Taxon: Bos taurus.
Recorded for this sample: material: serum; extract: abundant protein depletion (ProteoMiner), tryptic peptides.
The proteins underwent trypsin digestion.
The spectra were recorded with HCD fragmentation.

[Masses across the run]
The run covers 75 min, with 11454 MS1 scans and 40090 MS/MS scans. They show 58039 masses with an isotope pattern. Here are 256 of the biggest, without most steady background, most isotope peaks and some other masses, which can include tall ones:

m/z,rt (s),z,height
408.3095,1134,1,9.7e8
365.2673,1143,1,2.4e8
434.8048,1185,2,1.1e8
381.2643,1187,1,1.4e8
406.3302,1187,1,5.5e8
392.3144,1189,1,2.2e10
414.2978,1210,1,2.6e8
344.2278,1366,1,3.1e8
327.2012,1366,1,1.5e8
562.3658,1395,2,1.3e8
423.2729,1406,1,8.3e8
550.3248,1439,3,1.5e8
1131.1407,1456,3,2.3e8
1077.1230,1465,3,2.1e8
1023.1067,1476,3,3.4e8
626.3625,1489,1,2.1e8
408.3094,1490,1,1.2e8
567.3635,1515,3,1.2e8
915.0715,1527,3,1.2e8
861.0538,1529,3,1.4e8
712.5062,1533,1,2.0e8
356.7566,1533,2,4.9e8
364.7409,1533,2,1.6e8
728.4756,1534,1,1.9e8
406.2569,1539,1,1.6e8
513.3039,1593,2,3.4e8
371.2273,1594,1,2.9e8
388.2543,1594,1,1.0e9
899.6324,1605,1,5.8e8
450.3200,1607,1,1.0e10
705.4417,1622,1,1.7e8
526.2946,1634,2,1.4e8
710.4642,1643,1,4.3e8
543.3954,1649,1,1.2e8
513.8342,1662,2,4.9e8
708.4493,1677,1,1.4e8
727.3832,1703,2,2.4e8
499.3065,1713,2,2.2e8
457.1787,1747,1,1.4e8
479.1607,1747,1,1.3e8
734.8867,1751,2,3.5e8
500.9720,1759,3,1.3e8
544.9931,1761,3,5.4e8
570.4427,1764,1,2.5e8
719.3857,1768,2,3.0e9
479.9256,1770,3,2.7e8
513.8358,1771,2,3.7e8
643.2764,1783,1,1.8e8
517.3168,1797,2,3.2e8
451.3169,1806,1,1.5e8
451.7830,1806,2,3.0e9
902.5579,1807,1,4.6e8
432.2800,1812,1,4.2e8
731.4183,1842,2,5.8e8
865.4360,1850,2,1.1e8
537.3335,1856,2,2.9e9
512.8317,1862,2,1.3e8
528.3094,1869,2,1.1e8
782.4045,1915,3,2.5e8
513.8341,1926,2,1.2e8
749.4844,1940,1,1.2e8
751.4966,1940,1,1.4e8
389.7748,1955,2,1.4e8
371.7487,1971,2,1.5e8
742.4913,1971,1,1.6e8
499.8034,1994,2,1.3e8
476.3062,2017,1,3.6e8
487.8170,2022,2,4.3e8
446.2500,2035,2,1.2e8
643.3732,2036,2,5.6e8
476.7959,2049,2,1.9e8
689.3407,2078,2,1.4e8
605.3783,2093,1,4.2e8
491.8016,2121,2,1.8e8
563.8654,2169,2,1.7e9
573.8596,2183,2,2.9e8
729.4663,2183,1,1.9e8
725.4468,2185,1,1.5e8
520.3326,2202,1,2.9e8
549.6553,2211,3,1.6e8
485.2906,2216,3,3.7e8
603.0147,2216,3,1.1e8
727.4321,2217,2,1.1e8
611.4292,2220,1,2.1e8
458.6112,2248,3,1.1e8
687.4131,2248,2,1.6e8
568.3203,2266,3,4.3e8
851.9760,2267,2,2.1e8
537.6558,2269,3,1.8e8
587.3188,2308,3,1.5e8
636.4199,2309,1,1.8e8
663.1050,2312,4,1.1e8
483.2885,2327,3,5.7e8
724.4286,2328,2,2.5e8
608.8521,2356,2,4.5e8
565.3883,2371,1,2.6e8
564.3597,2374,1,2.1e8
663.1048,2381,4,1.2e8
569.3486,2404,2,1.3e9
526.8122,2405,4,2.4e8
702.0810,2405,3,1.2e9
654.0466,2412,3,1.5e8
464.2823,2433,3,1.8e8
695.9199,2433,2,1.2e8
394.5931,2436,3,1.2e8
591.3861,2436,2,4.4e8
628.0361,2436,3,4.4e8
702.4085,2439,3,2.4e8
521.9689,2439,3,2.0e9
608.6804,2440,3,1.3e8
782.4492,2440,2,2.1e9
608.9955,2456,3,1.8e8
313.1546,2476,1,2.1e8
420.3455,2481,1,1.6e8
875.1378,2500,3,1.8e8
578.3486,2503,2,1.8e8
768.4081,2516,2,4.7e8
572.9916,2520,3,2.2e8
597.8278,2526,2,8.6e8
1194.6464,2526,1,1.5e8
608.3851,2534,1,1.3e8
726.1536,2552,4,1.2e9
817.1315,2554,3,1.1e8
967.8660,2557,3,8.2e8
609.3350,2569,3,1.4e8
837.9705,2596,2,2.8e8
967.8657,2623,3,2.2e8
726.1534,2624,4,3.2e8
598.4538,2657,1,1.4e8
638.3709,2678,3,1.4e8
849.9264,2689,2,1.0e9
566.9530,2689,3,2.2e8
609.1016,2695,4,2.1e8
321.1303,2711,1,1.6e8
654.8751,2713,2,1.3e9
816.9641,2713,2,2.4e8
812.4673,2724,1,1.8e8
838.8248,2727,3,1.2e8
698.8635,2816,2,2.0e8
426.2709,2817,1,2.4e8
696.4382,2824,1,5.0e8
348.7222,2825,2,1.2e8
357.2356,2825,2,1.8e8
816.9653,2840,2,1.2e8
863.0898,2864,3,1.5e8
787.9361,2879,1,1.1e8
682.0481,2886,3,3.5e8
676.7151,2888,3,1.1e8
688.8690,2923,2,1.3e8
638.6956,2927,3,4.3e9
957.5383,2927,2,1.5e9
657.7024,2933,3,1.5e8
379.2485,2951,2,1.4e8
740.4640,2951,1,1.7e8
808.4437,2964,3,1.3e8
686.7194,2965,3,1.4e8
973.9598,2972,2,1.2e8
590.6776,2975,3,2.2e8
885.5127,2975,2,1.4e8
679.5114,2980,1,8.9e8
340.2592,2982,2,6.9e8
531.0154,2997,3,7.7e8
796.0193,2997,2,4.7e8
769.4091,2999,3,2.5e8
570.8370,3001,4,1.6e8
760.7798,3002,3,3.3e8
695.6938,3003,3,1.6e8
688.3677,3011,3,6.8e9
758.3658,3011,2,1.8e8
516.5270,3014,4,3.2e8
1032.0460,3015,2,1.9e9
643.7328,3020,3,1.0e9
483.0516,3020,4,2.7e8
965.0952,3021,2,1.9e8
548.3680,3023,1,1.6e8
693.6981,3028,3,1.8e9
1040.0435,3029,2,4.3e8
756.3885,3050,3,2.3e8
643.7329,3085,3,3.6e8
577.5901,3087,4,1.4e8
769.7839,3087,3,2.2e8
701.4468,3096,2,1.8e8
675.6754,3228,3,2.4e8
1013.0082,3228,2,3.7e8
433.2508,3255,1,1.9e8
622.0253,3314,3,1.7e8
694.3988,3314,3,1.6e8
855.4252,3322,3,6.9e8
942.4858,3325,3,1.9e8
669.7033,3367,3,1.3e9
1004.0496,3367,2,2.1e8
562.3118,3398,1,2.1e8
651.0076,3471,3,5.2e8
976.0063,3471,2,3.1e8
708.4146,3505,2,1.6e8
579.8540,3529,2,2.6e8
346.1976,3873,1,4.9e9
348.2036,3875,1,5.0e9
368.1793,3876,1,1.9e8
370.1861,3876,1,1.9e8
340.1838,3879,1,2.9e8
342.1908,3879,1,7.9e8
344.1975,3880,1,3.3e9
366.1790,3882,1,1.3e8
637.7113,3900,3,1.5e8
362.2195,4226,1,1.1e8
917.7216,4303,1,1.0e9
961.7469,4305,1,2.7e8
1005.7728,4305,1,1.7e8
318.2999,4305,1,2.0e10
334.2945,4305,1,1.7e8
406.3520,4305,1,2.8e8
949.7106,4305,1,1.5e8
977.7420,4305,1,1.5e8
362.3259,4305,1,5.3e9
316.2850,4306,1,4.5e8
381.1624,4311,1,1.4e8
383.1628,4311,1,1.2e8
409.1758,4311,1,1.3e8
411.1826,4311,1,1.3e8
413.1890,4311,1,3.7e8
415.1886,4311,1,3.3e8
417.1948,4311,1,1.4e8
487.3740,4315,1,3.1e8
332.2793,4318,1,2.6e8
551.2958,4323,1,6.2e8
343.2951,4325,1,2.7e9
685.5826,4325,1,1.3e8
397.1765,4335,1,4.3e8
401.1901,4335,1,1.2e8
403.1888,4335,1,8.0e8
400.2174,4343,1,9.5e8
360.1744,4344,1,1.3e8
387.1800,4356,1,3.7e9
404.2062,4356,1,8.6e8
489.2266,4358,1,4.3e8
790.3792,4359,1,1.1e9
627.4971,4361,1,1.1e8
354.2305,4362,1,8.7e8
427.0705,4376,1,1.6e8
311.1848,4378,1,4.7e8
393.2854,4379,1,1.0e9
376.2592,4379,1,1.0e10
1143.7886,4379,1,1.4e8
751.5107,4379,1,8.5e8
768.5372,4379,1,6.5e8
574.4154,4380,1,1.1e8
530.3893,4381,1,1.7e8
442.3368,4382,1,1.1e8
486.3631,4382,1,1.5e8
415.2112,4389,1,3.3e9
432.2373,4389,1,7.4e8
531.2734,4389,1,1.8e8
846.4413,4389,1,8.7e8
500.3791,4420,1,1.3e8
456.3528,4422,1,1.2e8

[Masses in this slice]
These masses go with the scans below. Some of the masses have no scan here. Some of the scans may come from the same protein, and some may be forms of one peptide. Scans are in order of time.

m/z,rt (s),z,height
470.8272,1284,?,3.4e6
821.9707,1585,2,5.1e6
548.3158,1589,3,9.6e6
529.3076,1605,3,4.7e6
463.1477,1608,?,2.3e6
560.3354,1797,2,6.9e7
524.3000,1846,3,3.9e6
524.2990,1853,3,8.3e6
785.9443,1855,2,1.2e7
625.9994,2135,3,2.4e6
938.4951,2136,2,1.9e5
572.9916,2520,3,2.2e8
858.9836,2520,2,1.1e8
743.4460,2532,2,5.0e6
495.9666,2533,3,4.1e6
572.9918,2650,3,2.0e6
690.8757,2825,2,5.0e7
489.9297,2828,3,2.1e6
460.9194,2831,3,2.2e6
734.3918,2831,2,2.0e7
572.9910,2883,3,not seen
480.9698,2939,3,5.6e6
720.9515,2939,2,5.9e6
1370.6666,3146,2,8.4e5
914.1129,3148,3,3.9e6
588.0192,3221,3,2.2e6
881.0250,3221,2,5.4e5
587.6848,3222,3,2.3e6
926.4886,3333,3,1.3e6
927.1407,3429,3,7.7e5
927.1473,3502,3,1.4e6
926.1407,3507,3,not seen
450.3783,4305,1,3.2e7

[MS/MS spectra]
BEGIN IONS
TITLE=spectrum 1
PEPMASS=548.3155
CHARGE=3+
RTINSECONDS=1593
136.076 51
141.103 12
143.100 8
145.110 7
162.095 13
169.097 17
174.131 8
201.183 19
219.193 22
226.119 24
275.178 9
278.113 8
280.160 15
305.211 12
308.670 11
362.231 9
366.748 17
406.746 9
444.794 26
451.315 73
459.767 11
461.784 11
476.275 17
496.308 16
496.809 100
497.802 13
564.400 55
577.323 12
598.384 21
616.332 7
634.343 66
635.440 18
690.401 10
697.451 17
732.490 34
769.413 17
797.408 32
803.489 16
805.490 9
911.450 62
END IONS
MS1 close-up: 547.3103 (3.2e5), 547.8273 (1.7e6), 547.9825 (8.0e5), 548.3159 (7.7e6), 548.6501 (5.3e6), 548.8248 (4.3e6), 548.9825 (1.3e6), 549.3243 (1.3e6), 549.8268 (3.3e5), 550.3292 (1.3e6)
Annotated peaks:
  451.32 y1
  564.40 y2
  635.44 y3
  732.49 y4
  366.75 y4(2+)
  362.23 b1
  476.28 b2
  577.32 b3
  634.34 b4
  797.41 b5
  911.45 b6
  616.33 b4-H2O
  769.41 a5
  141.10 int PA-CO
  169.10 int PA
  278.11 int YN
  136.08 imm. Y
  305.21 tag ion
Possible sequences:
1. [iTRAQ8plex]-GNTGYNPALK[iTRAQ8plex] (prob. 0.99)

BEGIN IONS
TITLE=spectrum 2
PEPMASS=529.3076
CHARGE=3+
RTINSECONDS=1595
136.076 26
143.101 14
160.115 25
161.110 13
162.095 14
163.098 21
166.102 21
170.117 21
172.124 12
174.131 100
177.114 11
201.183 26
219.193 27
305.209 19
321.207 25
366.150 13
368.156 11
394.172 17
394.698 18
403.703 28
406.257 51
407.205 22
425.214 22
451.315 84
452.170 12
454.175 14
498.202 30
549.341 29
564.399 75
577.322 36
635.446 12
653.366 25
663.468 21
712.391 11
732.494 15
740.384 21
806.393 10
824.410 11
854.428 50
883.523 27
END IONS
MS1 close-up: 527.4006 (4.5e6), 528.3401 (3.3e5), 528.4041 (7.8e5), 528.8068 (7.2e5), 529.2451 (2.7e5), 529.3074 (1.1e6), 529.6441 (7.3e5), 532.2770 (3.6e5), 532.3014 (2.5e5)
Relative to scan 1, this peptide measures about 57.02 Da lighter. Recurring here: that scan's y1, y2 and y4. Moved by the same mass: scan 1's b4 to 577.32 (b3 here), b5 to 740.38 (b4 here), b6 to 854.43 (b5 here).
Annotated peaks:
  451.32 y1
  564.40 y2
  732.49 y4
  577.32 b3
  740.38 b4
  854.43 b5
  712.39 a4
  136.08 imm. Y
  305.21 tag ion
Possible sequences:
1. [iTRAQ8plex]-NTGYNPALK[iTRAQ8plex] (prob. 0.98)

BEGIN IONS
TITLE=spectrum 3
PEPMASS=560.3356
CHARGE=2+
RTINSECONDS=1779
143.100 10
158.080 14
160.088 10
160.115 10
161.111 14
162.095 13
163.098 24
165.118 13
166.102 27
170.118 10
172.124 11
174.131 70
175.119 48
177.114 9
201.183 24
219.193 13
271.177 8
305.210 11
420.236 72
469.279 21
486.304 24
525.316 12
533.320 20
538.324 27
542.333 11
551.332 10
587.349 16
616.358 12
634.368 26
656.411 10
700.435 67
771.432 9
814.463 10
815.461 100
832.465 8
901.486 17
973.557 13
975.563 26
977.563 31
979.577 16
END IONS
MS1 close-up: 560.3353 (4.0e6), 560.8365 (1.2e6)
Annotated peaks:
  175.12 y1
  486.30 y4
  587.35 y5
  700.44 y6
  420.24 b1
  533.32 b2
  634.37 b3
  832.47 b5
  271.18 y2-NH3
  469.28 y4-NH3
  616.36 b3-H2O
  814.46 b5-H2O
  551.33 parent-H2O(2+)
  305.21 tag ion
Possible sequences:
1. [iTRAQ8plex]-DITPTLR (prob. 0.95)

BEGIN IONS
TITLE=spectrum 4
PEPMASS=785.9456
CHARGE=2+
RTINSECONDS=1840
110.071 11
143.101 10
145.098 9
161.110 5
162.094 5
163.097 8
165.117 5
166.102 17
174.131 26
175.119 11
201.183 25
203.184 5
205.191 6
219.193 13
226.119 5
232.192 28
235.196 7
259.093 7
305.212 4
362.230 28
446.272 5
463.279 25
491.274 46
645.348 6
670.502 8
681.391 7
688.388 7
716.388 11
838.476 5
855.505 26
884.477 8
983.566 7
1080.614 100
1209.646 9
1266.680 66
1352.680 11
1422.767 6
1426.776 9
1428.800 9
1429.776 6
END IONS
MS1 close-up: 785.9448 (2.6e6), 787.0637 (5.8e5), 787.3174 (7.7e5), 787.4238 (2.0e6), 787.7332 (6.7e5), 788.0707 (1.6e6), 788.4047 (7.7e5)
Annotated peaks:
  175.12 y1
  446.27 y4
  855.51 y8
  983.57 y10
  1080.61 y11
  1209.65 y12
  362.23 b1
  491.27 b2
  645.35 b4
  716.39 b5
  884.48 b7
  838.48 y8-NH3
  1266.68 b11-NH3
  463.28 a2
  688.39 a5
  226.12 int PGA
  305.21 tag ion
Possible sequences:
1. [iTRAQ8plex]-GEPGAPAIQTGIR (prob. 0.99)

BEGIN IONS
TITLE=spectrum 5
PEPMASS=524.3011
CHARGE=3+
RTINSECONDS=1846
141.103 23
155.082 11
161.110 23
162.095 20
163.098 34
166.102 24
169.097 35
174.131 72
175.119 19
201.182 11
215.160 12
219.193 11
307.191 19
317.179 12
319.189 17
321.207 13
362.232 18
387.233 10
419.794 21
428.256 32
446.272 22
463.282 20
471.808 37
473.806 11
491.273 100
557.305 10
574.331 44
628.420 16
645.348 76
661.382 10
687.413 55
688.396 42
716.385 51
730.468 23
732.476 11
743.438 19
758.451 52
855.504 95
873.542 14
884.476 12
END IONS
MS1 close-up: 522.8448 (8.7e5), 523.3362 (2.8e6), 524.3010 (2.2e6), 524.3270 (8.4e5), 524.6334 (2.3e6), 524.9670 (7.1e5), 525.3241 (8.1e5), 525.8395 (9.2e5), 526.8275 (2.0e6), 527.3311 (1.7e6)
Same neutral mass as scan 4, in a different charge state and at about the same time. The peaks in common include scan 4's b1, b2, b4, b5, b7, y1, y4 and y8.
Annotated peaks:
  175.12 y1
  446.27 y4
  574.33 y5
  687.41 y6
  758.45 y7
  855.50 y8
  428.26 y8(2+)
  362.23 b1
  491.27 b2
  645.35 b4
  716.39 b5
  884.48 b7
  557.31 y5-NH3
  463.28 a2
  688.40 a5
  141.10 int AP-CO
  155.08 int PG
  169.10 int AP
Possible sequences:
1. [iTRAQ8plex]-GEPGAPAIQTGIR (prob. 0.99)

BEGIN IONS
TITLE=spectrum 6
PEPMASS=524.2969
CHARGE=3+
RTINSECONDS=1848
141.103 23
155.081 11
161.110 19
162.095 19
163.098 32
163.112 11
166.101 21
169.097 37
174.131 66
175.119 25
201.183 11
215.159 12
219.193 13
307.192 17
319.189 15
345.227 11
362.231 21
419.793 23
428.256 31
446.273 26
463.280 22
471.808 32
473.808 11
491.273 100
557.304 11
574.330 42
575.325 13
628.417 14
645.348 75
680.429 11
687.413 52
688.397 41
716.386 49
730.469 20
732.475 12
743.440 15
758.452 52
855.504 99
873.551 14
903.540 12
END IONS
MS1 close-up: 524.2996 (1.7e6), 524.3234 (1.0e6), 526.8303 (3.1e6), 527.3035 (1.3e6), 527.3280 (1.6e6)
Same neutral mass as scan 4, in a different charge state and at about the same time. Recurring here: scan 4's b1, b2, b4, b5, y1, y4 and y8.
Annotated peaks:
  175.12 y1
  345.23 y3
  446.27 y4
  574.33 y5
  687.41 y6
  758.45 y7
  855.50 y8
  428.26 y8(2+)
  362.23 b1
  491.27 b2
  645.35 b4
  716.39 b5
  557.30 y5-NH3
  463.28 a2
  688.40 a5
  141.10 int AP-CO
  155.08 int PG
  169.10 int AP
Possible sequences:
1. [iTRAQ8plex]-GEPGAPAIQTGIR (prob. 0.99)

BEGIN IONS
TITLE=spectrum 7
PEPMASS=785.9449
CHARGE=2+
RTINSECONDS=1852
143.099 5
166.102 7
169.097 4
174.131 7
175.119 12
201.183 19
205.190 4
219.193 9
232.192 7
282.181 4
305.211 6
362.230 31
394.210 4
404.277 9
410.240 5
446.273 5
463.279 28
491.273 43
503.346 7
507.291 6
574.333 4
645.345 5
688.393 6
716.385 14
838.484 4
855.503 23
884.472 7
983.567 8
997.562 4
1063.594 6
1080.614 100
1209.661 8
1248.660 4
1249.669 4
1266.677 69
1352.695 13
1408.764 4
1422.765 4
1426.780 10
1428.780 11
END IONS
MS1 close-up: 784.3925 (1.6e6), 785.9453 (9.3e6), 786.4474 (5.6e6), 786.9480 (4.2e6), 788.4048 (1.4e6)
Same precursor as scan 4 and at about the same time. The peaks in common include scan 4's b5, b7, y1, y4, y8, y10, y11 and y12.
Annotated peaks:
  175.12 y1
  446.27 y4
  574.33 y5
  855.50 y8
  983.57 y10
  1080.61 y11
  1209.66 y12
  362.23 b1
  491.27 b2
  645.35 b4
  716.39 b5
  884.47 b7
  997.56 b8
  838.48 y8-NH3
  1063.59 y11-NH3
  1266.68 b11-NH3
  463.28 a2
  688.39 a5
  169.10 int AP
  282.18 int PAI
  394.21 int PGAPA
  410.24 int PAIQ
  507.29 int PGAPAI
  305.21 tag ion
Possible sequences:
1. [iTRAQ8plex]-GEPGAPAIQTGIR (prob. 0.99)

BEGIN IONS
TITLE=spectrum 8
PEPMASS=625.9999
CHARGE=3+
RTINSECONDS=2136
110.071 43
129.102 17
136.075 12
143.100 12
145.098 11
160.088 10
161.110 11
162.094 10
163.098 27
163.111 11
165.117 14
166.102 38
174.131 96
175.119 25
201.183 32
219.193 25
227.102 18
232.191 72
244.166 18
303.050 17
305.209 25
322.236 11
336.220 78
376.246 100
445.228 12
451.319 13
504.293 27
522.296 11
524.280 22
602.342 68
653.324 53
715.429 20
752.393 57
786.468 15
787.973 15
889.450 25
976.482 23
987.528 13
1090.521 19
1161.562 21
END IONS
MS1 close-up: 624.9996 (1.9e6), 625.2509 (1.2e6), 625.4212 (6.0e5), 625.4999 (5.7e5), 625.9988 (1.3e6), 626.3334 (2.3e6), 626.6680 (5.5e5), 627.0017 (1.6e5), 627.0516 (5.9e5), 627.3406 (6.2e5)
Annotated peaks:
  175.12 y1
  524.28 y4
  653.32 y5
  752.39 y6
  889.45 y7
  445.23 y7(2+)
  976.48 y8
  1090.52 y9
  1161.56 y10
  376.25 b1
  602.34 b3
  715.43 b4
  786.47 b5
  987.53 b7
  227.10 int PE
  110.07 imm. H
  136.08 imm. Y
  305.21 tag ion
Possible sequences:
1. [iTRAQ8plex]-APEIANSHVEYSVR (prob. 0.99)

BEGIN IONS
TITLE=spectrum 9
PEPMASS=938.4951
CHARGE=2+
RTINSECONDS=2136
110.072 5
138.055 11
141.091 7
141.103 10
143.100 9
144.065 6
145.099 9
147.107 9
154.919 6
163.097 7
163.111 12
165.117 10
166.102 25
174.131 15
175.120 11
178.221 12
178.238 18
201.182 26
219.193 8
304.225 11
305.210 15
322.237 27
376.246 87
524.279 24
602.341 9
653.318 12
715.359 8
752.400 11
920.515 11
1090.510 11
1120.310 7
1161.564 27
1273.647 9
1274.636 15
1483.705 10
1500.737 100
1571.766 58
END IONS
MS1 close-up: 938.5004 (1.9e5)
The same neutral mass as scan 8, at another charge and at about the same time. Recurring here: scan 8's b1, b3, y1, y4, y5, y6, y9 and y10.
Annotated peaks:
  175.12 y1
  524.28 y4
  653.32 y5
  752.40 y6
  1090.51 y9
  1161.56 y10
  1274.64 y11
  1500.74 y13
  376.25 b1
  602.34 b3
  1483.71 y13-NH3
  110.07 imm. H
  305.21 tag ion
Possible sequences:
1. [iTRAQ8plex]-APEIANSHVEYSVR (prob. 0.99)

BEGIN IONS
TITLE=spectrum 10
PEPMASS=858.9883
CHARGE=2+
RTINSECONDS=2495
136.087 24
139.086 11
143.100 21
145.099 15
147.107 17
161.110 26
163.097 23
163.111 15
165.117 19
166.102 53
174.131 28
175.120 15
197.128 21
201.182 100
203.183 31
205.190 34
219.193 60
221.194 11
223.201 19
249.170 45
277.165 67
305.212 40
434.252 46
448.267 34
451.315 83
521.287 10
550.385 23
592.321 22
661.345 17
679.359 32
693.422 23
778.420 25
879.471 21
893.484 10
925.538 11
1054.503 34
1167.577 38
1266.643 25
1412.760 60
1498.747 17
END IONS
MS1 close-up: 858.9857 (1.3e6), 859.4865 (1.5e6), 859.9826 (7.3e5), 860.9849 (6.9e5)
Annotated peaks:
  451.32 y1
  550.39 y2
  925.54 y5
  434.25 b1
  521.29 b2
  592.32 b3
  893.48 b6
  1054.50 b7
  1167.58 b8
  1266.64 b9
  305.21 tag ion
Possible sequences:
1. [+304.2054]-ESATVTC[+58.0055]LVK[+304.2054] (prob. 0.90)

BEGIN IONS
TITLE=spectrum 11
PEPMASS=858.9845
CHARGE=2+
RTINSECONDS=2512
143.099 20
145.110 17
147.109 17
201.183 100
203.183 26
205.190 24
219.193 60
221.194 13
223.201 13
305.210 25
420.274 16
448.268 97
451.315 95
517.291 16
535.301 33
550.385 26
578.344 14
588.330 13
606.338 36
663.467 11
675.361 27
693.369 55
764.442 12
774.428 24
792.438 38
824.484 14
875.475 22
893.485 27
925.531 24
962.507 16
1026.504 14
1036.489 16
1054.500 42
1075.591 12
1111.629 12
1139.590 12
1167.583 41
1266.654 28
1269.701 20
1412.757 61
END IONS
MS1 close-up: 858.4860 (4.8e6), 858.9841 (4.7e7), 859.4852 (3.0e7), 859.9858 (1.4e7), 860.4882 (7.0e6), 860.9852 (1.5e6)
The same precursor as scan 10 and at about the same time. Shared peaks include scan 10's b6, b7, b8, b9, y1, y2 and y5.
Annotated peaks:
  451.32 y1
  550.39 y2
  663.47 y3
  824.48 y4
  925.53 y5
  693.37 b4
  792.44 b5
  893.49 b6
  1054.50 b7
  1167.58 b8
  1266.65 b9
  675.36 b4-H2O
  774.43 b5-H2O
  875.48 b6-H2O
  1036.49 b7-H2O
  764.44 a5
  1026.50 a7
  1139.59 a8
  305.21 tag ion
Possible sequences:
1. [+304.2054]-ESATVTC[+58.0055]LVK[+304.2054] (prob. 0.90)

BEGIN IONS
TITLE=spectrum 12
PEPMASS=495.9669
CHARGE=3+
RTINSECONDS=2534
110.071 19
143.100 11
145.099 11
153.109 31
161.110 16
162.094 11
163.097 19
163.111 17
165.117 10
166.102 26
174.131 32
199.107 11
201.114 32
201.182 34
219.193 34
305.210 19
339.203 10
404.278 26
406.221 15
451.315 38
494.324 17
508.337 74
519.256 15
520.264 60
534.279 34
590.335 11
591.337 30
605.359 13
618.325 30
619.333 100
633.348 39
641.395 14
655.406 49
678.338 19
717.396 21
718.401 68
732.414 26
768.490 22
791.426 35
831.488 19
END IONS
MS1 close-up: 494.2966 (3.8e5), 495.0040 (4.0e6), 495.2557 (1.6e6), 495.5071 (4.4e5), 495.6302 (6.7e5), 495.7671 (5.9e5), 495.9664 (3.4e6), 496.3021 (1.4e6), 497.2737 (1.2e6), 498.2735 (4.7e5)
Annotated peaks:
  451.32 y1
  508.34 y2
  655.41 y3
  534.28 b2
  633.35 b3
  732.41 b4
  831.49 b5
  605.36 a3
  305.21 tag ion
Possible sequences:
1. [iTRAQ8plex]-DNVVVFGK[iTRAQ8plex] (prob. 0.99)

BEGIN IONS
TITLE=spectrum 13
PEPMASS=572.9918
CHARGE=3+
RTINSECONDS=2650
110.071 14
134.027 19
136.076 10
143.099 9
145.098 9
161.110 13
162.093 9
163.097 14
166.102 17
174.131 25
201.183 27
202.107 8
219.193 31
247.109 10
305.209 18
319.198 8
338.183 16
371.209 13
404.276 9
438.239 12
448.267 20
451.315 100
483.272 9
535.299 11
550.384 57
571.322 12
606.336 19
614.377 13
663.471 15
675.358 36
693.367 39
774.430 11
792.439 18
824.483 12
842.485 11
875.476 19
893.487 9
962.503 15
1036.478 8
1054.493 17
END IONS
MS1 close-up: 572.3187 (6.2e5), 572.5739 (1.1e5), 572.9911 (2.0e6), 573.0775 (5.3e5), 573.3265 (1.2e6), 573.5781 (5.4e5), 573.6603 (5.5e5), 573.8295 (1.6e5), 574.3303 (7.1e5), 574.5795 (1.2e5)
Same neutral mass as scan 11, at another charge, but 2 min later. Recurring here: that scan's b4, b5, b6, b7, y1, y2, y3 and y4.
Annotated peaks:
  451.32 y1
  550.38 y2
  663.47 y3
  824.48 y4
  693.37 b4
  792.44 b5
  893.49 b6
  1054.49 b7
  675.36 b4-H2O
  774.43 b5-H2O
  875.48 b6-H2O
  1036.48 b7-H2O
  305.21 tag ion
Possible sequences:
1. [+304.2054]-ESATVTC[+58.0055]LVK[+304.2054] (prob. 0.90)

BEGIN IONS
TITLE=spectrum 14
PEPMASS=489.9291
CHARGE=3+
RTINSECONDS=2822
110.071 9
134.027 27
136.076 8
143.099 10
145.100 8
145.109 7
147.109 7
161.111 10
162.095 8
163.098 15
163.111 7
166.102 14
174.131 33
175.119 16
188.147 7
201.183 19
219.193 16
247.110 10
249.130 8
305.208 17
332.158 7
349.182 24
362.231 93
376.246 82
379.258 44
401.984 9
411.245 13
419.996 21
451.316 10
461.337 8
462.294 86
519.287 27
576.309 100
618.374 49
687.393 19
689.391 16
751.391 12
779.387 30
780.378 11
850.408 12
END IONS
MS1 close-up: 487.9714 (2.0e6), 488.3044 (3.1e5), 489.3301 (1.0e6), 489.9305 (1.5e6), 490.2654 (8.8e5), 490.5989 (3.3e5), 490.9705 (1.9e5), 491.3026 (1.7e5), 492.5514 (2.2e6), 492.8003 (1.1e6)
Annotated peaks:
  175.12 y1
  349.18 y3
  519.29 y5
  576.31 y6
  689.39 y7
  850.41 y8
  376.25 b1
  618.37 b3
  779.39 b4
  332.16 y3-NH3
  461.34 a2
  751.39 a4
Possible sequences:
1. [+304.2054]-ALEC[+58.0055]IGGISSR (prob. 0.90)

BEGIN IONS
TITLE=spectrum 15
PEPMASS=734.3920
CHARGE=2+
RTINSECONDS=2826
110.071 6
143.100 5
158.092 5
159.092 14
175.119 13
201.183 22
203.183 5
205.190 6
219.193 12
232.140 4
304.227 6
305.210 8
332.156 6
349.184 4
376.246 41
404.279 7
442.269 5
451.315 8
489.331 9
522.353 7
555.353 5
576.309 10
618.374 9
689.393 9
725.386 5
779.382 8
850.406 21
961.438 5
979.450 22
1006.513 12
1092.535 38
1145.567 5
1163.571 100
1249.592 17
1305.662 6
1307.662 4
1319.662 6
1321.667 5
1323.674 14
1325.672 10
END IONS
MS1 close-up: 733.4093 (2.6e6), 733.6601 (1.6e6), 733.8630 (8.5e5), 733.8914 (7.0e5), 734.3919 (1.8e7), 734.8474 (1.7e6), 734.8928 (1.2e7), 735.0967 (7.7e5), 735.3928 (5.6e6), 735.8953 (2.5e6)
Same neutral mass as scan 14, at another charge and at about the same time. Shared peaks include that scan's b1, b3, b4, y1, y3, y6, y7 and y8.
Annotated peaks:
  175.12 y1
  349.18 y3
  576.31 y6
  689.39 y7
  850.41 y8
  979.45 y9
  1092.54 y10
  376.25 b1
  489.33 b2
  618.37 b3
  779.38 b4
  1006.51 b7
  158.09 y1-NH3
  332.16 y3-NH3
  961.44 y9-H2O
  725.39 parent-H2O(2+)
  305.21 tag ion
Possible sequences:
1. [+304.2054]-ALEC[+58.0055]IGGISSR (prob. 0.90)

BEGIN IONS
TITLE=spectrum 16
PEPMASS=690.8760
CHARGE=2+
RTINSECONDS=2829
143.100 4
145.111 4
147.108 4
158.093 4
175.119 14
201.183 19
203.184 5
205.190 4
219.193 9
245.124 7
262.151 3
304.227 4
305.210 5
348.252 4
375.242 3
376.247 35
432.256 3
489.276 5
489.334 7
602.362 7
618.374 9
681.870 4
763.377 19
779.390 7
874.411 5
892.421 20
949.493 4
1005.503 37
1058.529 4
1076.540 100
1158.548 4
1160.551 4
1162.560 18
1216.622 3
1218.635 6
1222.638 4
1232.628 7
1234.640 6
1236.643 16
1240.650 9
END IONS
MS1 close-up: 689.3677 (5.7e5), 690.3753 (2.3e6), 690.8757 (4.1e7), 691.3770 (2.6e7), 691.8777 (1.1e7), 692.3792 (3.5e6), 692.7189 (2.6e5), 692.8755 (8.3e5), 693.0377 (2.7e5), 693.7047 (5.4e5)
Annotated peaks:
  175.12 y1
  262.15 y2
  432.26 y4
  489.28 y5
  602.36 y6
  763.38 y7
  892.42 y8
  1005.50 y9
  376.25 b1
  489.33 b2
  618.37 b3
  779.39 b4
  949.49 b6
  158.09 y1-NH3
  245.12 y2-NH3
  874.41 y8-H2O
  348.25 a1
  681.87 parent-H2O(2+)
Possible sequences:
1. [+304.2054]-ALEC[+58.0055]LGGISR (prob. 0.90)

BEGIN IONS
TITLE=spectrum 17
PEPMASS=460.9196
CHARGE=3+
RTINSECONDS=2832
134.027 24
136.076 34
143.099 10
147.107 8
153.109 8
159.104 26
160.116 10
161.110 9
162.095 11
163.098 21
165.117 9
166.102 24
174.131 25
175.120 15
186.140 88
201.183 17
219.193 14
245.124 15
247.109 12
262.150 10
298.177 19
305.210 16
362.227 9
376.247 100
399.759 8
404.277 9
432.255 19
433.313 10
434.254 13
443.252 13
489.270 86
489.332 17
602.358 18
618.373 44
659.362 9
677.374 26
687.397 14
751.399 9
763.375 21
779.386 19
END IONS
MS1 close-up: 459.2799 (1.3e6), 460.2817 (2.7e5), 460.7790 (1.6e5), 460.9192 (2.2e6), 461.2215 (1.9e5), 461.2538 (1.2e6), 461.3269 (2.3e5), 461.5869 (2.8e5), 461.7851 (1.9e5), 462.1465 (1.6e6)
The same neutral mass as scan 16, in a different charge state and at about the same time. Recurring here: that scan's b3, b4, y1, y2, y4, y5, y6 and y7.
Annotated peaks:
  175.12 y1
  262.15 y2
  432.26 y4
  489.27 y5
  602.36 y6
  763.38 y7
  376.25 b1
  489.33 b2
  618.37 b3
  779.39 b4
  245.12 y2-NH3
  305.21 tag ion
Possible sequences:
1. [+304.2054]-ALEC[+58.0055]LGGISR (prob. 0.90)

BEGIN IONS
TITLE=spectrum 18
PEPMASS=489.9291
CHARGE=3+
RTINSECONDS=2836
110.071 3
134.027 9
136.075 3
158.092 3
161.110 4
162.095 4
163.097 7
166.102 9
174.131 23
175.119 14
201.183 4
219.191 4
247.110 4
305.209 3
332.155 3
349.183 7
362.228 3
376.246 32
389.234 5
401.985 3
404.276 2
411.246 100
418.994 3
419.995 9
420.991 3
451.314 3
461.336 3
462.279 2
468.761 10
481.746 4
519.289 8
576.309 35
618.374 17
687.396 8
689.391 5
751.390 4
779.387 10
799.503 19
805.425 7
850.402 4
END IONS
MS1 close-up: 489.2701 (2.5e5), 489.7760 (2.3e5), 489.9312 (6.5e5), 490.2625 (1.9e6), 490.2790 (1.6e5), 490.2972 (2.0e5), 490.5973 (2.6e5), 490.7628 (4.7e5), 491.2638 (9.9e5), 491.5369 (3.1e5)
Same precursor as scan 14 and at about the same time. Shared peaks include scan 14's b3, b4, y1, y3, y5, y6, y7 and y8.
Annotated peaks:
  175.12 y1
  349.18 y3
  519.29 y5
  576.31 y6
  689.39 y7
  850.40 y8
  376.25 b1
  618.37 b3
  779.39 b4
  158.09 y1-NH3
  332.16 y3-NH3
  461.34 a2
  751.39 a4
  305.21 tag ion
Possible sequences:
1. [+304.2054]-ALEC[+58.0055]IGGISSR (prob. 0.90)

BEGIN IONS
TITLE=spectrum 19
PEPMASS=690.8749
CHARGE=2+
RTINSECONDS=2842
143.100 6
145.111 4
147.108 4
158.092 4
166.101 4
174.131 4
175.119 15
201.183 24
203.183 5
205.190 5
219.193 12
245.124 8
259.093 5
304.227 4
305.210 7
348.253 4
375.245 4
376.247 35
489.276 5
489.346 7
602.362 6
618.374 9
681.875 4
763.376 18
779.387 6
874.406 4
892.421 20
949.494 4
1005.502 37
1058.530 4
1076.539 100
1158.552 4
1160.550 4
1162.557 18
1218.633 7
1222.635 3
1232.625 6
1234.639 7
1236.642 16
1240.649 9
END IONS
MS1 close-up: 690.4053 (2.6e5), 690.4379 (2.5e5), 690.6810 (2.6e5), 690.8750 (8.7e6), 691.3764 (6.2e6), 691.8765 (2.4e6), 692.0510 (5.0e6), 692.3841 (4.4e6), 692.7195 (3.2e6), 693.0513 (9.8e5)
Same neutral mass as scan 17, in a different charge state and at about the same time. Shared peaks include scan 17's b1, b3, b4, y1, y5, y6 and y7.
Annotated peaks:
  175.12 y1
  489.28 y5
  602.36 y6
  763.38 y7
  892.42 y8
  1005.50 y9
  376.25 b1
  618.37 b3
  779.39 b4
  949.49 b6
  158.09 y1-NH3
  245.12 y2-NH3
  874.41 y8-H2O
  348.25 a1
  681.88 parent-H2O(2+)
  305.21 tag ion
Possible sequences:
1. [+304.2054]-ALEC[+58.0055]LGGISR (prob. 0.90)

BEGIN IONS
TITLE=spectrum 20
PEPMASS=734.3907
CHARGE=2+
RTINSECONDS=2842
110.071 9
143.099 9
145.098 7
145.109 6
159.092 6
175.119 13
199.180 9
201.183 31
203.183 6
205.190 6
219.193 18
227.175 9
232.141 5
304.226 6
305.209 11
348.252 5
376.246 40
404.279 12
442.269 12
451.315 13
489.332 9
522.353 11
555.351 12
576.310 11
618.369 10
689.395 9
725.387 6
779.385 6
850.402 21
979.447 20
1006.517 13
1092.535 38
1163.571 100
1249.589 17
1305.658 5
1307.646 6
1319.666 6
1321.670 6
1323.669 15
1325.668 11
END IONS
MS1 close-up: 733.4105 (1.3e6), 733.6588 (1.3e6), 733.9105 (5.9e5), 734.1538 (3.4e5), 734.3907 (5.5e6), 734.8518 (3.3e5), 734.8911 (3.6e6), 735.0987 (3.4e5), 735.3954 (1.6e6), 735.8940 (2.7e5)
Same neutral mass as scan 14, at another charge and at about the same time. Recurring here: that scan's b1, b3, b4, y1, y6, y7 and y8.
Annotated peaks:
  175.12 y1
  576.31 y6
  689.40 y7
  850.40 y8
  979.45 y9
  1092.54 y10
  376.25 b1
  489.33 b2
  618.37 b3
  779.39 b4
  1006.52 b7
  348.25 a1
  725.39 parent-H2O(2+)
  305.21 tag ion
Possible sequences:
1. [+304.2054]-ALEC[+58.0055]IGGISSR (prob. 0.90)

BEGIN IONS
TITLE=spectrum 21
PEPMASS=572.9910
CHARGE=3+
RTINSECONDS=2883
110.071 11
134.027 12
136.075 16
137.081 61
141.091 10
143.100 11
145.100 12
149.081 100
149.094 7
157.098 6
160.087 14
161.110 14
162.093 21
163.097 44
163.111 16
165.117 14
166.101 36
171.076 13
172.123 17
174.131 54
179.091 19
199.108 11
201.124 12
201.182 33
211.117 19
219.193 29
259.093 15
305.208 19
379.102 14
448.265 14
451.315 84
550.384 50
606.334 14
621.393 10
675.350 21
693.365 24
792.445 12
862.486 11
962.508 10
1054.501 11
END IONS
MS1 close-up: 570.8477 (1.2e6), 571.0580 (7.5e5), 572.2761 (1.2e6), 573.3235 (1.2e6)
The same precursor as scan 13, but 4 min later. Shared peaks include scan 13's b4, b5, b7, y1 and y2.
Annotated peaks:
  451.32 y1
  550.38 y2
  693.37 b4
  792.45 b5
  1054.50 b7
  675.35 b4-H2O
Possible sequences:
1. [+304.2054]-ESATVTC[+58.0055]LVK[+304.2054] (prob. 0.90)

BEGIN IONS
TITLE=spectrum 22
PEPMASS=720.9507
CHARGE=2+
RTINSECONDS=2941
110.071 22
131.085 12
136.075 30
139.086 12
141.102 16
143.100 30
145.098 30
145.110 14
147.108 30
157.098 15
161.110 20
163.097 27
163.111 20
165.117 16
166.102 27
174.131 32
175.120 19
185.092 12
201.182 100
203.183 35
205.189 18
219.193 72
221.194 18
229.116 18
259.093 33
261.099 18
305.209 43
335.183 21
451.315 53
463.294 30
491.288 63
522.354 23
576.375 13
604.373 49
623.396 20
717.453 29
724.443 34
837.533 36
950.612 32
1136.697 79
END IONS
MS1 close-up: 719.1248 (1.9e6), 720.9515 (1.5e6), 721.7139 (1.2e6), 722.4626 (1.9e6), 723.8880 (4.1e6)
Annotated peaks:
  451.32 y1
  522.35 y2
  623.40 y3
  724.44 y4
  837.53 y5
  950.61 y6
  491.29 b1
  604.37 b2
  717.45 b3
  463.29 a1
  576.38 a2
  305.21 tag ion
Possible sequences:
1. [iTRAQ8plex]-WLLTTAK[iTRAQ8plex] (prob. 0.99)

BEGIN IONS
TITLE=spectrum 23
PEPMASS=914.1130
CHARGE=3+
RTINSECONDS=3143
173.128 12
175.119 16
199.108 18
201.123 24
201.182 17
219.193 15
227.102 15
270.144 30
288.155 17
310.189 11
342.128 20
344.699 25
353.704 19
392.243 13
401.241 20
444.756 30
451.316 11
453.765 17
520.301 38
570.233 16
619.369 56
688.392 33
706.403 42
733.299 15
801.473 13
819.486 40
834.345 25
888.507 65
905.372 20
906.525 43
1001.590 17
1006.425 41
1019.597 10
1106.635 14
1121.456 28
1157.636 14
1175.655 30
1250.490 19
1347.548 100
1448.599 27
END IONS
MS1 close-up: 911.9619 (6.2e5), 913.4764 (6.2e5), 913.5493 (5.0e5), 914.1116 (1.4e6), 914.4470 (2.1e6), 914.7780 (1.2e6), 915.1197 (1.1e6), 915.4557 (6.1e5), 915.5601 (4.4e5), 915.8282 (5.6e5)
Annotated peaks:
  175.12 y1
  570.23 y4
  733.30 y5
  834.35 y6
  905.37 y7
  392.24 b1
  520.30 b2
  619.37 b3
  706.40 b4
  819.49 b5
  906.53 b6
  1019.60 b7
  1106.64 b8
  688.39 b4-H2O
  801.47 b5-H2O
  888.51 b6-H2O
  1001.59 b7-H2O
  1175.66 b9-H2O
  173.13 int SL-CO
  199.11 int TP
  201.12 int SL
  227.10 int PE
  270.14 int SLS-H2O
  288.16 int SLS
  342.13 int PED
  401.24 int SLSL
Possible sequences:
1. [+304.2054]-SQVSLSLSSLTPEDSATYYC[+58.0055]AR (prob. 0.90)

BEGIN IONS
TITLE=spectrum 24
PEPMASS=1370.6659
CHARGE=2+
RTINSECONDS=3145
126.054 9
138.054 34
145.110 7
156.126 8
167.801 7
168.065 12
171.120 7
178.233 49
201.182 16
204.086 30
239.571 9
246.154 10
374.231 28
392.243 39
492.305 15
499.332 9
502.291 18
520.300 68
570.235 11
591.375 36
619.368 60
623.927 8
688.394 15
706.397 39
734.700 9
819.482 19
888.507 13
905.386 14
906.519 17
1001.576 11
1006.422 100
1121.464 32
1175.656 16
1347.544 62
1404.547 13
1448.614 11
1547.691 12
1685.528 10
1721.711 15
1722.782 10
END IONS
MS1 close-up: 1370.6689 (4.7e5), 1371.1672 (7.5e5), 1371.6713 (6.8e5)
The same neutral mass as scan 23, at another charge and at about the same time. The peaks in common include that scan's b1, b2, b3, b4, b5, b6, y4 and y7.
Annotated peaks:
  246.15 y2
  570.24 y4
  905.39 y7
  1547.69 y13
  1721.71 y15
  392.24 b1
  520.30 b2
  619.37 b3
  706.40 b4
  819.48 b5
  906.52 b6
  502.29 b2-H2O
  688.39 b4-H2O
  888.51 b6-H2O
  1001.58 b7-H2O
  1175.66 b9-H2O
  492.31 a2
  591.38 a3
Possible sequences:
1. [+304.2054]-SQVSLSLSSLTPEDSATYYC[+58.0055]AR (prob. 0.90)

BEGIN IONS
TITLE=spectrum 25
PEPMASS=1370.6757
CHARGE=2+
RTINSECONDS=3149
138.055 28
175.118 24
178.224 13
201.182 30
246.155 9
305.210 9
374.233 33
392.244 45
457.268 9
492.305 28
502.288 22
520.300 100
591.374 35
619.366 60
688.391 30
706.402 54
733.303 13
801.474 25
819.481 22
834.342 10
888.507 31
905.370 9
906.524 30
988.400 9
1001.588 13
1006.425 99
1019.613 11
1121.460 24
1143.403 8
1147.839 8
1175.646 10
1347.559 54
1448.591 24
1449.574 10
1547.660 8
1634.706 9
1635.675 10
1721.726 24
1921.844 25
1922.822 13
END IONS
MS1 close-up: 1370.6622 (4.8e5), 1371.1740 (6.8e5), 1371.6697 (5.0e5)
The same precursor as scan 24 and at about the same time. The peaks in common include that scan's b3, b4, b5, b6, y2, y7, y13 and y15.
Annotated peaks:
  175.12 y1
  246.16 y2
  733.30 y5
  834.34 y6
  905.37 y7
  1547.66 y13
  1634.71 y14
  1721.73 y15
  1921.84 y17
  392.24 b1
  520.30 b2
  619.37 b3
  706.40 b4
  819.48 b5
  906.52 b6
  1019.61 b7
  502.29 b2-H2O
  688.39 b4-H2O
  801.47 b5-H2O
  888.51 b6-H2O
  1001.59 b7-H2O
  1175.65 b9-H2O
  492.31 a2
  591.37 a3
  305.21 tag ion
Possible sequences:
1. [+304.2054]-SQVSLSLSSLTPEDSATYYC[+58.0055]AR (prob. 0.90)

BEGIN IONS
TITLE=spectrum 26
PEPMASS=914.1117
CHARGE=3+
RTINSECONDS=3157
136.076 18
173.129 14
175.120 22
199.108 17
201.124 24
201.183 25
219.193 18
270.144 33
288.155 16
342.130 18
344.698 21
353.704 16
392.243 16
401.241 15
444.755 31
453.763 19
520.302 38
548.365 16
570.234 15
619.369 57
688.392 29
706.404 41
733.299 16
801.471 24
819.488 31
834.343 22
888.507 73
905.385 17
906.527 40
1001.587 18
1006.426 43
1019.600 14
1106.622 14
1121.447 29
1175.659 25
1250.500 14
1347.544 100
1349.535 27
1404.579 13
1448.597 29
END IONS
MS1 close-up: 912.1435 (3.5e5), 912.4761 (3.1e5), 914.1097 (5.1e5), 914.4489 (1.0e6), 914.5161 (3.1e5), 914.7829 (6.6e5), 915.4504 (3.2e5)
Same precursor as scan 23 and at about the same time. The peaks in common include that scan's b6, b7, b8, y1, y4, y5, y6 and y7.
Annotated peaks:
  175.12 y1
  570.23 y4
  733.30 y5
  834.34 y6
  905.39 y7
  392.24 b1
  520.30 b2
  619.37 b3
  706.40 b4
  819.49 b5
  906.53 b6
  1019.60 b7
  1106.62 b8
  688.39 b4-H2O
  801.47 b5-H2O
  888.51 b6-H2O
  1001.59 b7-H2O
  1175.66 b9-H2O
  173.13 int SL-CO
  199.11 int TP
  201.12 int SL
  270.14 int SLS-H2O
  288.16 int SLS
  342.13 int PED
  401.24 int SLSL
  136.08 imm. Y
Possible sequences:
1. [+304.2054]-SQVSLSLSSLTPEDSATYYC[+58.0055]AR (prob. 0.90)

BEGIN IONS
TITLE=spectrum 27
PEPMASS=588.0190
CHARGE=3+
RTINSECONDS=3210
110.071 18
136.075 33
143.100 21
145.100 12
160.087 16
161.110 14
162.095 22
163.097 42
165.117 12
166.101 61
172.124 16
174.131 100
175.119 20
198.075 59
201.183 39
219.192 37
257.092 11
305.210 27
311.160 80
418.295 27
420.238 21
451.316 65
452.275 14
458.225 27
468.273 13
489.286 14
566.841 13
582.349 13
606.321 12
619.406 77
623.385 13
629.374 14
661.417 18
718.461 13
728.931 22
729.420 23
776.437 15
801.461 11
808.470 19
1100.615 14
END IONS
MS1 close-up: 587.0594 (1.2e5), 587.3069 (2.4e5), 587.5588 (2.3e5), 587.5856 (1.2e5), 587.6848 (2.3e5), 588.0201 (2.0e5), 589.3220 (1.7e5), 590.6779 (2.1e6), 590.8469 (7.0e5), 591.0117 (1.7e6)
Annotated peaks:
  175.12 y1
  629.37 y5
  776.44 y6
  1100.62 y9
  418.30 b1
  661.42 b3
  566.84 b7(2+)
  623.39 b8(2+)
  305.21 tag ion
Possible sequences:
1. [iTRAQ8plex]-LSRPNIFILNNR picked at isotope +1 (prob. 0.85)
2. anything else (prob. 0.15)

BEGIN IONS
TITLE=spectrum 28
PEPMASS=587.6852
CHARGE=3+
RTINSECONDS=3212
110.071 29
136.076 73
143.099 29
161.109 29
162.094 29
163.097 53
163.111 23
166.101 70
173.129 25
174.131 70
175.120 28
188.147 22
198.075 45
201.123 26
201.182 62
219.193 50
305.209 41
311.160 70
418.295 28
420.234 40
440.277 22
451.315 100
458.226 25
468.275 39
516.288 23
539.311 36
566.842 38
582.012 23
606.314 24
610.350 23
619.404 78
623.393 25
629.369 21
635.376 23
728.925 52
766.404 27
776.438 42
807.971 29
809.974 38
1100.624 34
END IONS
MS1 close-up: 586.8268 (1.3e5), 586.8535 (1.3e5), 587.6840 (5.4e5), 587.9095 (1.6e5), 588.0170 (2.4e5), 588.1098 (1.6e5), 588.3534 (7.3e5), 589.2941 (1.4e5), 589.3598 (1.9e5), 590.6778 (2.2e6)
Annotated peaks:
  175.12 y1
  516.29 y4
  629.37 y5
  776.44 y6
  1100.62 y9
  418.30 b1
  566.84 b7(2+)
  623.39 b8(2+)
  582.01 parent-NH3(3+)
  305.21 tag ion
Possible sequences:
1. [iTRAQ8plex]-LSRPNIFILNNR (prob. 0.99)

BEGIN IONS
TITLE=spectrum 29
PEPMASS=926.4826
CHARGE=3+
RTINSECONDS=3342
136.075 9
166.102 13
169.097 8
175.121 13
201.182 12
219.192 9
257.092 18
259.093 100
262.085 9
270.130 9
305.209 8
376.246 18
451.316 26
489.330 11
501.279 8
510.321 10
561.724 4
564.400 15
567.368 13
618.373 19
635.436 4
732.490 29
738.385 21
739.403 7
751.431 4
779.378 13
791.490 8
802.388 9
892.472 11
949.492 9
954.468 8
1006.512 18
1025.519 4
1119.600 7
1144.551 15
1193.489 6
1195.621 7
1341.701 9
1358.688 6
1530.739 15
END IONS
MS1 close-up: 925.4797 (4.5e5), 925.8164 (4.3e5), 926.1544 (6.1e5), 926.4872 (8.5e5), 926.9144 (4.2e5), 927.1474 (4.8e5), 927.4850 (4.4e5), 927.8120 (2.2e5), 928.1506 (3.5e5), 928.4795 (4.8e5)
Annotated peaks:
  451.32 y1
  564.40 y2
  635.44 y3
  732.49 y4
  1144.55 y19(2+)
  376.25 b1
  489.33 b2
  618.37 b3
  892.47 b5
  949.49 b6
  136.08 imm. Y
  305.21 tag ion
Possible sequences:
1. [+304.2054]-ALEC[+58.0055]LGSISSDGNTGYNPALK[+304.2054] picked at isotope +1 (prob. 0.85)
2. anything else (prob. 0.15)

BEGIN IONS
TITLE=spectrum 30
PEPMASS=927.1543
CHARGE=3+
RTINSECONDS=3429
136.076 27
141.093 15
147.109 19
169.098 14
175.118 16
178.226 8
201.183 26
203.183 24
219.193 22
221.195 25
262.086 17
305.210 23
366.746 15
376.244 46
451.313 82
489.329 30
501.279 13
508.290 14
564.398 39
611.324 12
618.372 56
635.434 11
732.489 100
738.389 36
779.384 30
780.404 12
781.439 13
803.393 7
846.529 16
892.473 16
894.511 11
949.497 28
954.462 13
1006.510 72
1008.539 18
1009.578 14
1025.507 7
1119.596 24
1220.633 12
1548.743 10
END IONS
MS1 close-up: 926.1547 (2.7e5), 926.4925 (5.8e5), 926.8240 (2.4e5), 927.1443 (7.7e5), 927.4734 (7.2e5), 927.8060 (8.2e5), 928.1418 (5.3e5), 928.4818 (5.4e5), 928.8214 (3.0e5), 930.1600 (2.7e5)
Annotated peaks:
  451.31 y1
  564.40 y2
  635.43 y3
  732.49 y4
  366.75 y4(2+)
  846.53 y5
  1009.58 y6
  376.24 b1
  489.33 b2
  618.37 b3
  779.38 b4
  892.47 b5
  949.50 b6
  1006.51 b7
  1119.60 b8
  169.10 int PA
  136.08 imm. Y
  305.21 tag ion
Possible sequences:
1. [+304.2054]-ALEC[+58.0055]LGGIGPSGHTDYNPALK[+304.2054] (prob. 0.90)

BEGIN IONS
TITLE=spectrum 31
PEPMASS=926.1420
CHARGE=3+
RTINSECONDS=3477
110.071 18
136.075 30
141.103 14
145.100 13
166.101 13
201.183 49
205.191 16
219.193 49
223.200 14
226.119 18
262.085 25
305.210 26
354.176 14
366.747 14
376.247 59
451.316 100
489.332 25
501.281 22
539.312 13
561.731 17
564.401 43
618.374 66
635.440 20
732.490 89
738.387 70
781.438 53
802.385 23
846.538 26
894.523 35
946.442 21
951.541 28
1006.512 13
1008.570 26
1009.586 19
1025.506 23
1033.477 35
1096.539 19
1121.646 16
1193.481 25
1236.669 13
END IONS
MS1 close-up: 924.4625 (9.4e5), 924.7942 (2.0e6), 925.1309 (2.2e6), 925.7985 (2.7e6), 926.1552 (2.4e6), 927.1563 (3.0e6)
Relative to scan 1, this peptide measures about 1133.48 Da heavier. Shared peaks include that scan's y1, y2, y3, y4 and y4(2+).
Annotated peaks:
  451.32 y1
  564.40 y2
  635.44 y3
  732.49 y4
  366.75 y4(2+)
  846.54 y5
  1009.59 y6
  376.25 b1
  489.33 b2
  618.37 b3
  136.08 imm. Y
  305.21 tag ion
Possible sequences:
1. [+304.2054]-ALEC[+58.0055]LGSISSDGNTGYNPALK[+304.2054] (prob. 0.90)

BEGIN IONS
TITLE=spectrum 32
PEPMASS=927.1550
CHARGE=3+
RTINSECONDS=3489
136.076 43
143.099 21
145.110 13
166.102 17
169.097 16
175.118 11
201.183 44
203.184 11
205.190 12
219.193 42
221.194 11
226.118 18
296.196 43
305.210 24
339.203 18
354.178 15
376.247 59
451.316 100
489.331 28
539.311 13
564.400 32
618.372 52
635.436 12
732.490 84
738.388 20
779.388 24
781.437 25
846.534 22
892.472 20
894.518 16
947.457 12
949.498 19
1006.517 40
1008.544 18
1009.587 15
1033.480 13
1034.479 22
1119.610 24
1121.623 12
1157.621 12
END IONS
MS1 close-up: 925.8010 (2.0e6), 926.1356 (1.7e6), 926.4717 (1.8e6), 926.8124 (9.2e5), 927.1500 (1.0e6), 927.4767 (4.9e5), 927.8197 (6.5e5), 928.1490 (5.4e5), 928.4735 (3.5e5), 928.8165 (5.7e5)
Same precursor as scan 30. The peaks in common include that scan's b7, b8, y1, y2, y3, y4, y5 and y6.
Annotated peaks:
  451.32 y1
  564.40 y2
  635.44 y3
  732.49 y4
  846.53 y5
  1009.59 y6
  376.25 b1
  489.33 b2
  618.37 b3
  779.39 b4
  892.47 b5
  949.50 b6
  1006.52 b7
  1119.61 b8
  169.10 int PA
  136.08 imm. Y
  305.21 tag ion
Possible sequences:
1. [+304.2054]-ALEC[+58.0055]LGGIGPSGHTDYNPALK[+304.2054] (prob. 0.90)

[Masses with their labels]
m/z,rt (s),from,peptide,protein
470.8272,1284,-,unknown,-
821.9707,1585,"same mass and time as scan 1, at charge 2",[iTRAQ8plex]-GNTGYNPALK[iTRAQ8plex],a variant or close relative of Ig-like domain-containing protein (A0AAA9SHI3)
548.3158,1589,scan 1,[iTRAQ8plex]-GNTGYNPALK[iTRAQ8plex],a variant or close relative of Ig-like domain-containing protein (A0AAA9SHI3)
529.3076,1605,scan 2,[iTRAQ8plex]-NTGYNPALK[iTRAQ8plex],a variant or close relative of Ig-like domain-containing protein (A0AAA9SHI3)
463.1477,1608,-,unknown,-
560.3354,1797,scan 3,[iTRAQ8plex]-DITPTLR,HP
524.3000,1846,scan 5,[iTRAQ8plex]-GEPGAPAIQTGIR,C1QA
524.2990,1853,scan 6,[iTRAQ8plex]-GEPGAPAIQTGIR,C1QA
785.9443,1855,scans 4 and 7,[iTRAQ8plex]-GEPGAPAIQTGIR,C1QA
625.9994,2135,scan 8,[iTRAQ8plex]-APEIANSHVEYSVR,HP
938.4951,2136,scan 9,[iTRAQ8plex]-APEIANSHVEYSVR,HP
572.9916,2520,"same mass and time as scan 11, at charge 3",[+304.2054]-ESATVTC[+58.0055]LVK[+304.2054],-
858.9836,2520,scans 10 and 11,[+304.2054]-ESATVTC[+58.0055]LVK[+304.2054],-
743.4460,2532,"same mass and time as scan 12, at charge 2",[iTRAQ8plex]-DNVVVFGK[iTRAQ8plex],C1QA
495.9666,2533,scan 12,[iTRAQ8plex]-DNVVVFGK[iTRAQ8plex],C1QA
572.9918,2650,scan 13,[+304.2054]-ESATVTC[+58.0055]LVK[+304.2054],-
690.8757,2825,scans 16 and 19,[+304.2054]-ALEC[+58.0055]LGGISR,a variant or close relative of Ig-like domain-containing protein (A0AAA9SHI3)
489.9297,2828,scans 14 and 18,[+304.2054]-ALEC[+58.0055]IGGISSR,a variant or close relative of Ig-like domain-containing protein (A0AAA9SHI3)
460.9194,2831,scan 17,[+304.2054]-ALEC[+58.0055]LGGISR,a variant or close relative of Ig-like domain-containing protein (A0AAA9SHI3)
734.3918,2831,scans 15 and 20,[+304.2054]-ALEC[+58.0055]IGGISSR,a variant or close relative of Ig-like domain-containing protein (A0AAA9SHI3)
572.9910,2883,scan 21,[+304.2054]-ESATVTC[+58.0055]LVK[+304.2054],-
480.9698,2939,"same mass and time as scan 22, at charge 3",[iTRAQ8plex]-WLLTTAK[iTRAQ8plex],HP
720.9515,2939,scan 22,[iTRAQ8plex]-WLLTTAK[iTRAQ8plex],HP
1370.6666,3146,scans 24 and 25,[+304.2054]-SQVSLSLSSLTPEDSATYYC[+58.0055]AR,a variant or close relative of Ig-like domain-containing protein (A0AAA9SHI3)
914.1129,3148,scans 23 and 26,[+304.2054]-SQVSLSLSSLTPEDSATYYC[+58.0055]AR,a variant or close relative of Ig-like domain-containing protein (A0AAA9SHI3)
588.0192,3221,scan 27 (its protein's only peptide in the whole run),[iTRAQ8plex]-LSRPNIFILNNR picked at isotope +1,MFN2 (rests on one peptide)
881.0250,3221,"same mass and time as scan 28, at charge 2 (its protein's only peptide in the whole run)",[iTRAQ8plex]-LSRPNIFILNNR,MFN2 (rests on one peptide)
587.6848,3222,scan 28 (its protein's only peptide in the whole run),[iTRAQ8plex]-LSRPNIFILNNR,MFN2 (rests on one peptide)
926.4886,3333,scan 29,[+304.2054]-ALEC[+58.0055]LGSISSDGNTGYNPALK[+304.2054] picked at isotope +1,a variant or close relative of Ig-like domain-containing protein (A0AAA9SHI3)
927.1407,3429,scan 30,[+304.2054]-ALEC[+58.0055]LGGIGPSGHTDYNPALK[+304.2054],a variant or close relative of Ig-like domain-containing protein (A0AAA9SHI3)
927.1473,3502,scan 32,[+304.2054]-ALEC[+58.0055]LGGIGPSGHTDYNPALK[+304.2054],a variant or close relative of Ig-like domain-containing protein (A0AAA9SHI3)
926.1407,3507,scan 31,[+304.2054]-ALEC[+58.0055]LGSISSDGNTGYNPALK[+304.2054],a variant or close relative of Ig-like domain-containing protein (A0AAA9SHI3)
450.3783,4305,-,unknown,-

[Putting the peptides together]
- Scans 1, 2, 14, 15, 16, 17, 18, 19, 20, 23, 24, 25, 26, 29, 30, 31 and 32: 7 peptides of Ig-like domain-containing protein (A0AAA9SHI3, Bos taurus) or of its close relatives.
- Scans 3, 8, 9 and 22: 3 peptides of Haptoglobin (HP, Q2TBU0, Bos taurus). These scans cover residues 33-46, 191-197 and 211-217 of its 401 residues.
- Scans 4, 5, 6, 7 and 12: 2 peptides of Complement C1q subcomponent subunit A (C1QA, Q5E9E3, Bos taurus). These scans cover residues 52-64 and 128-135 of its 244 residues.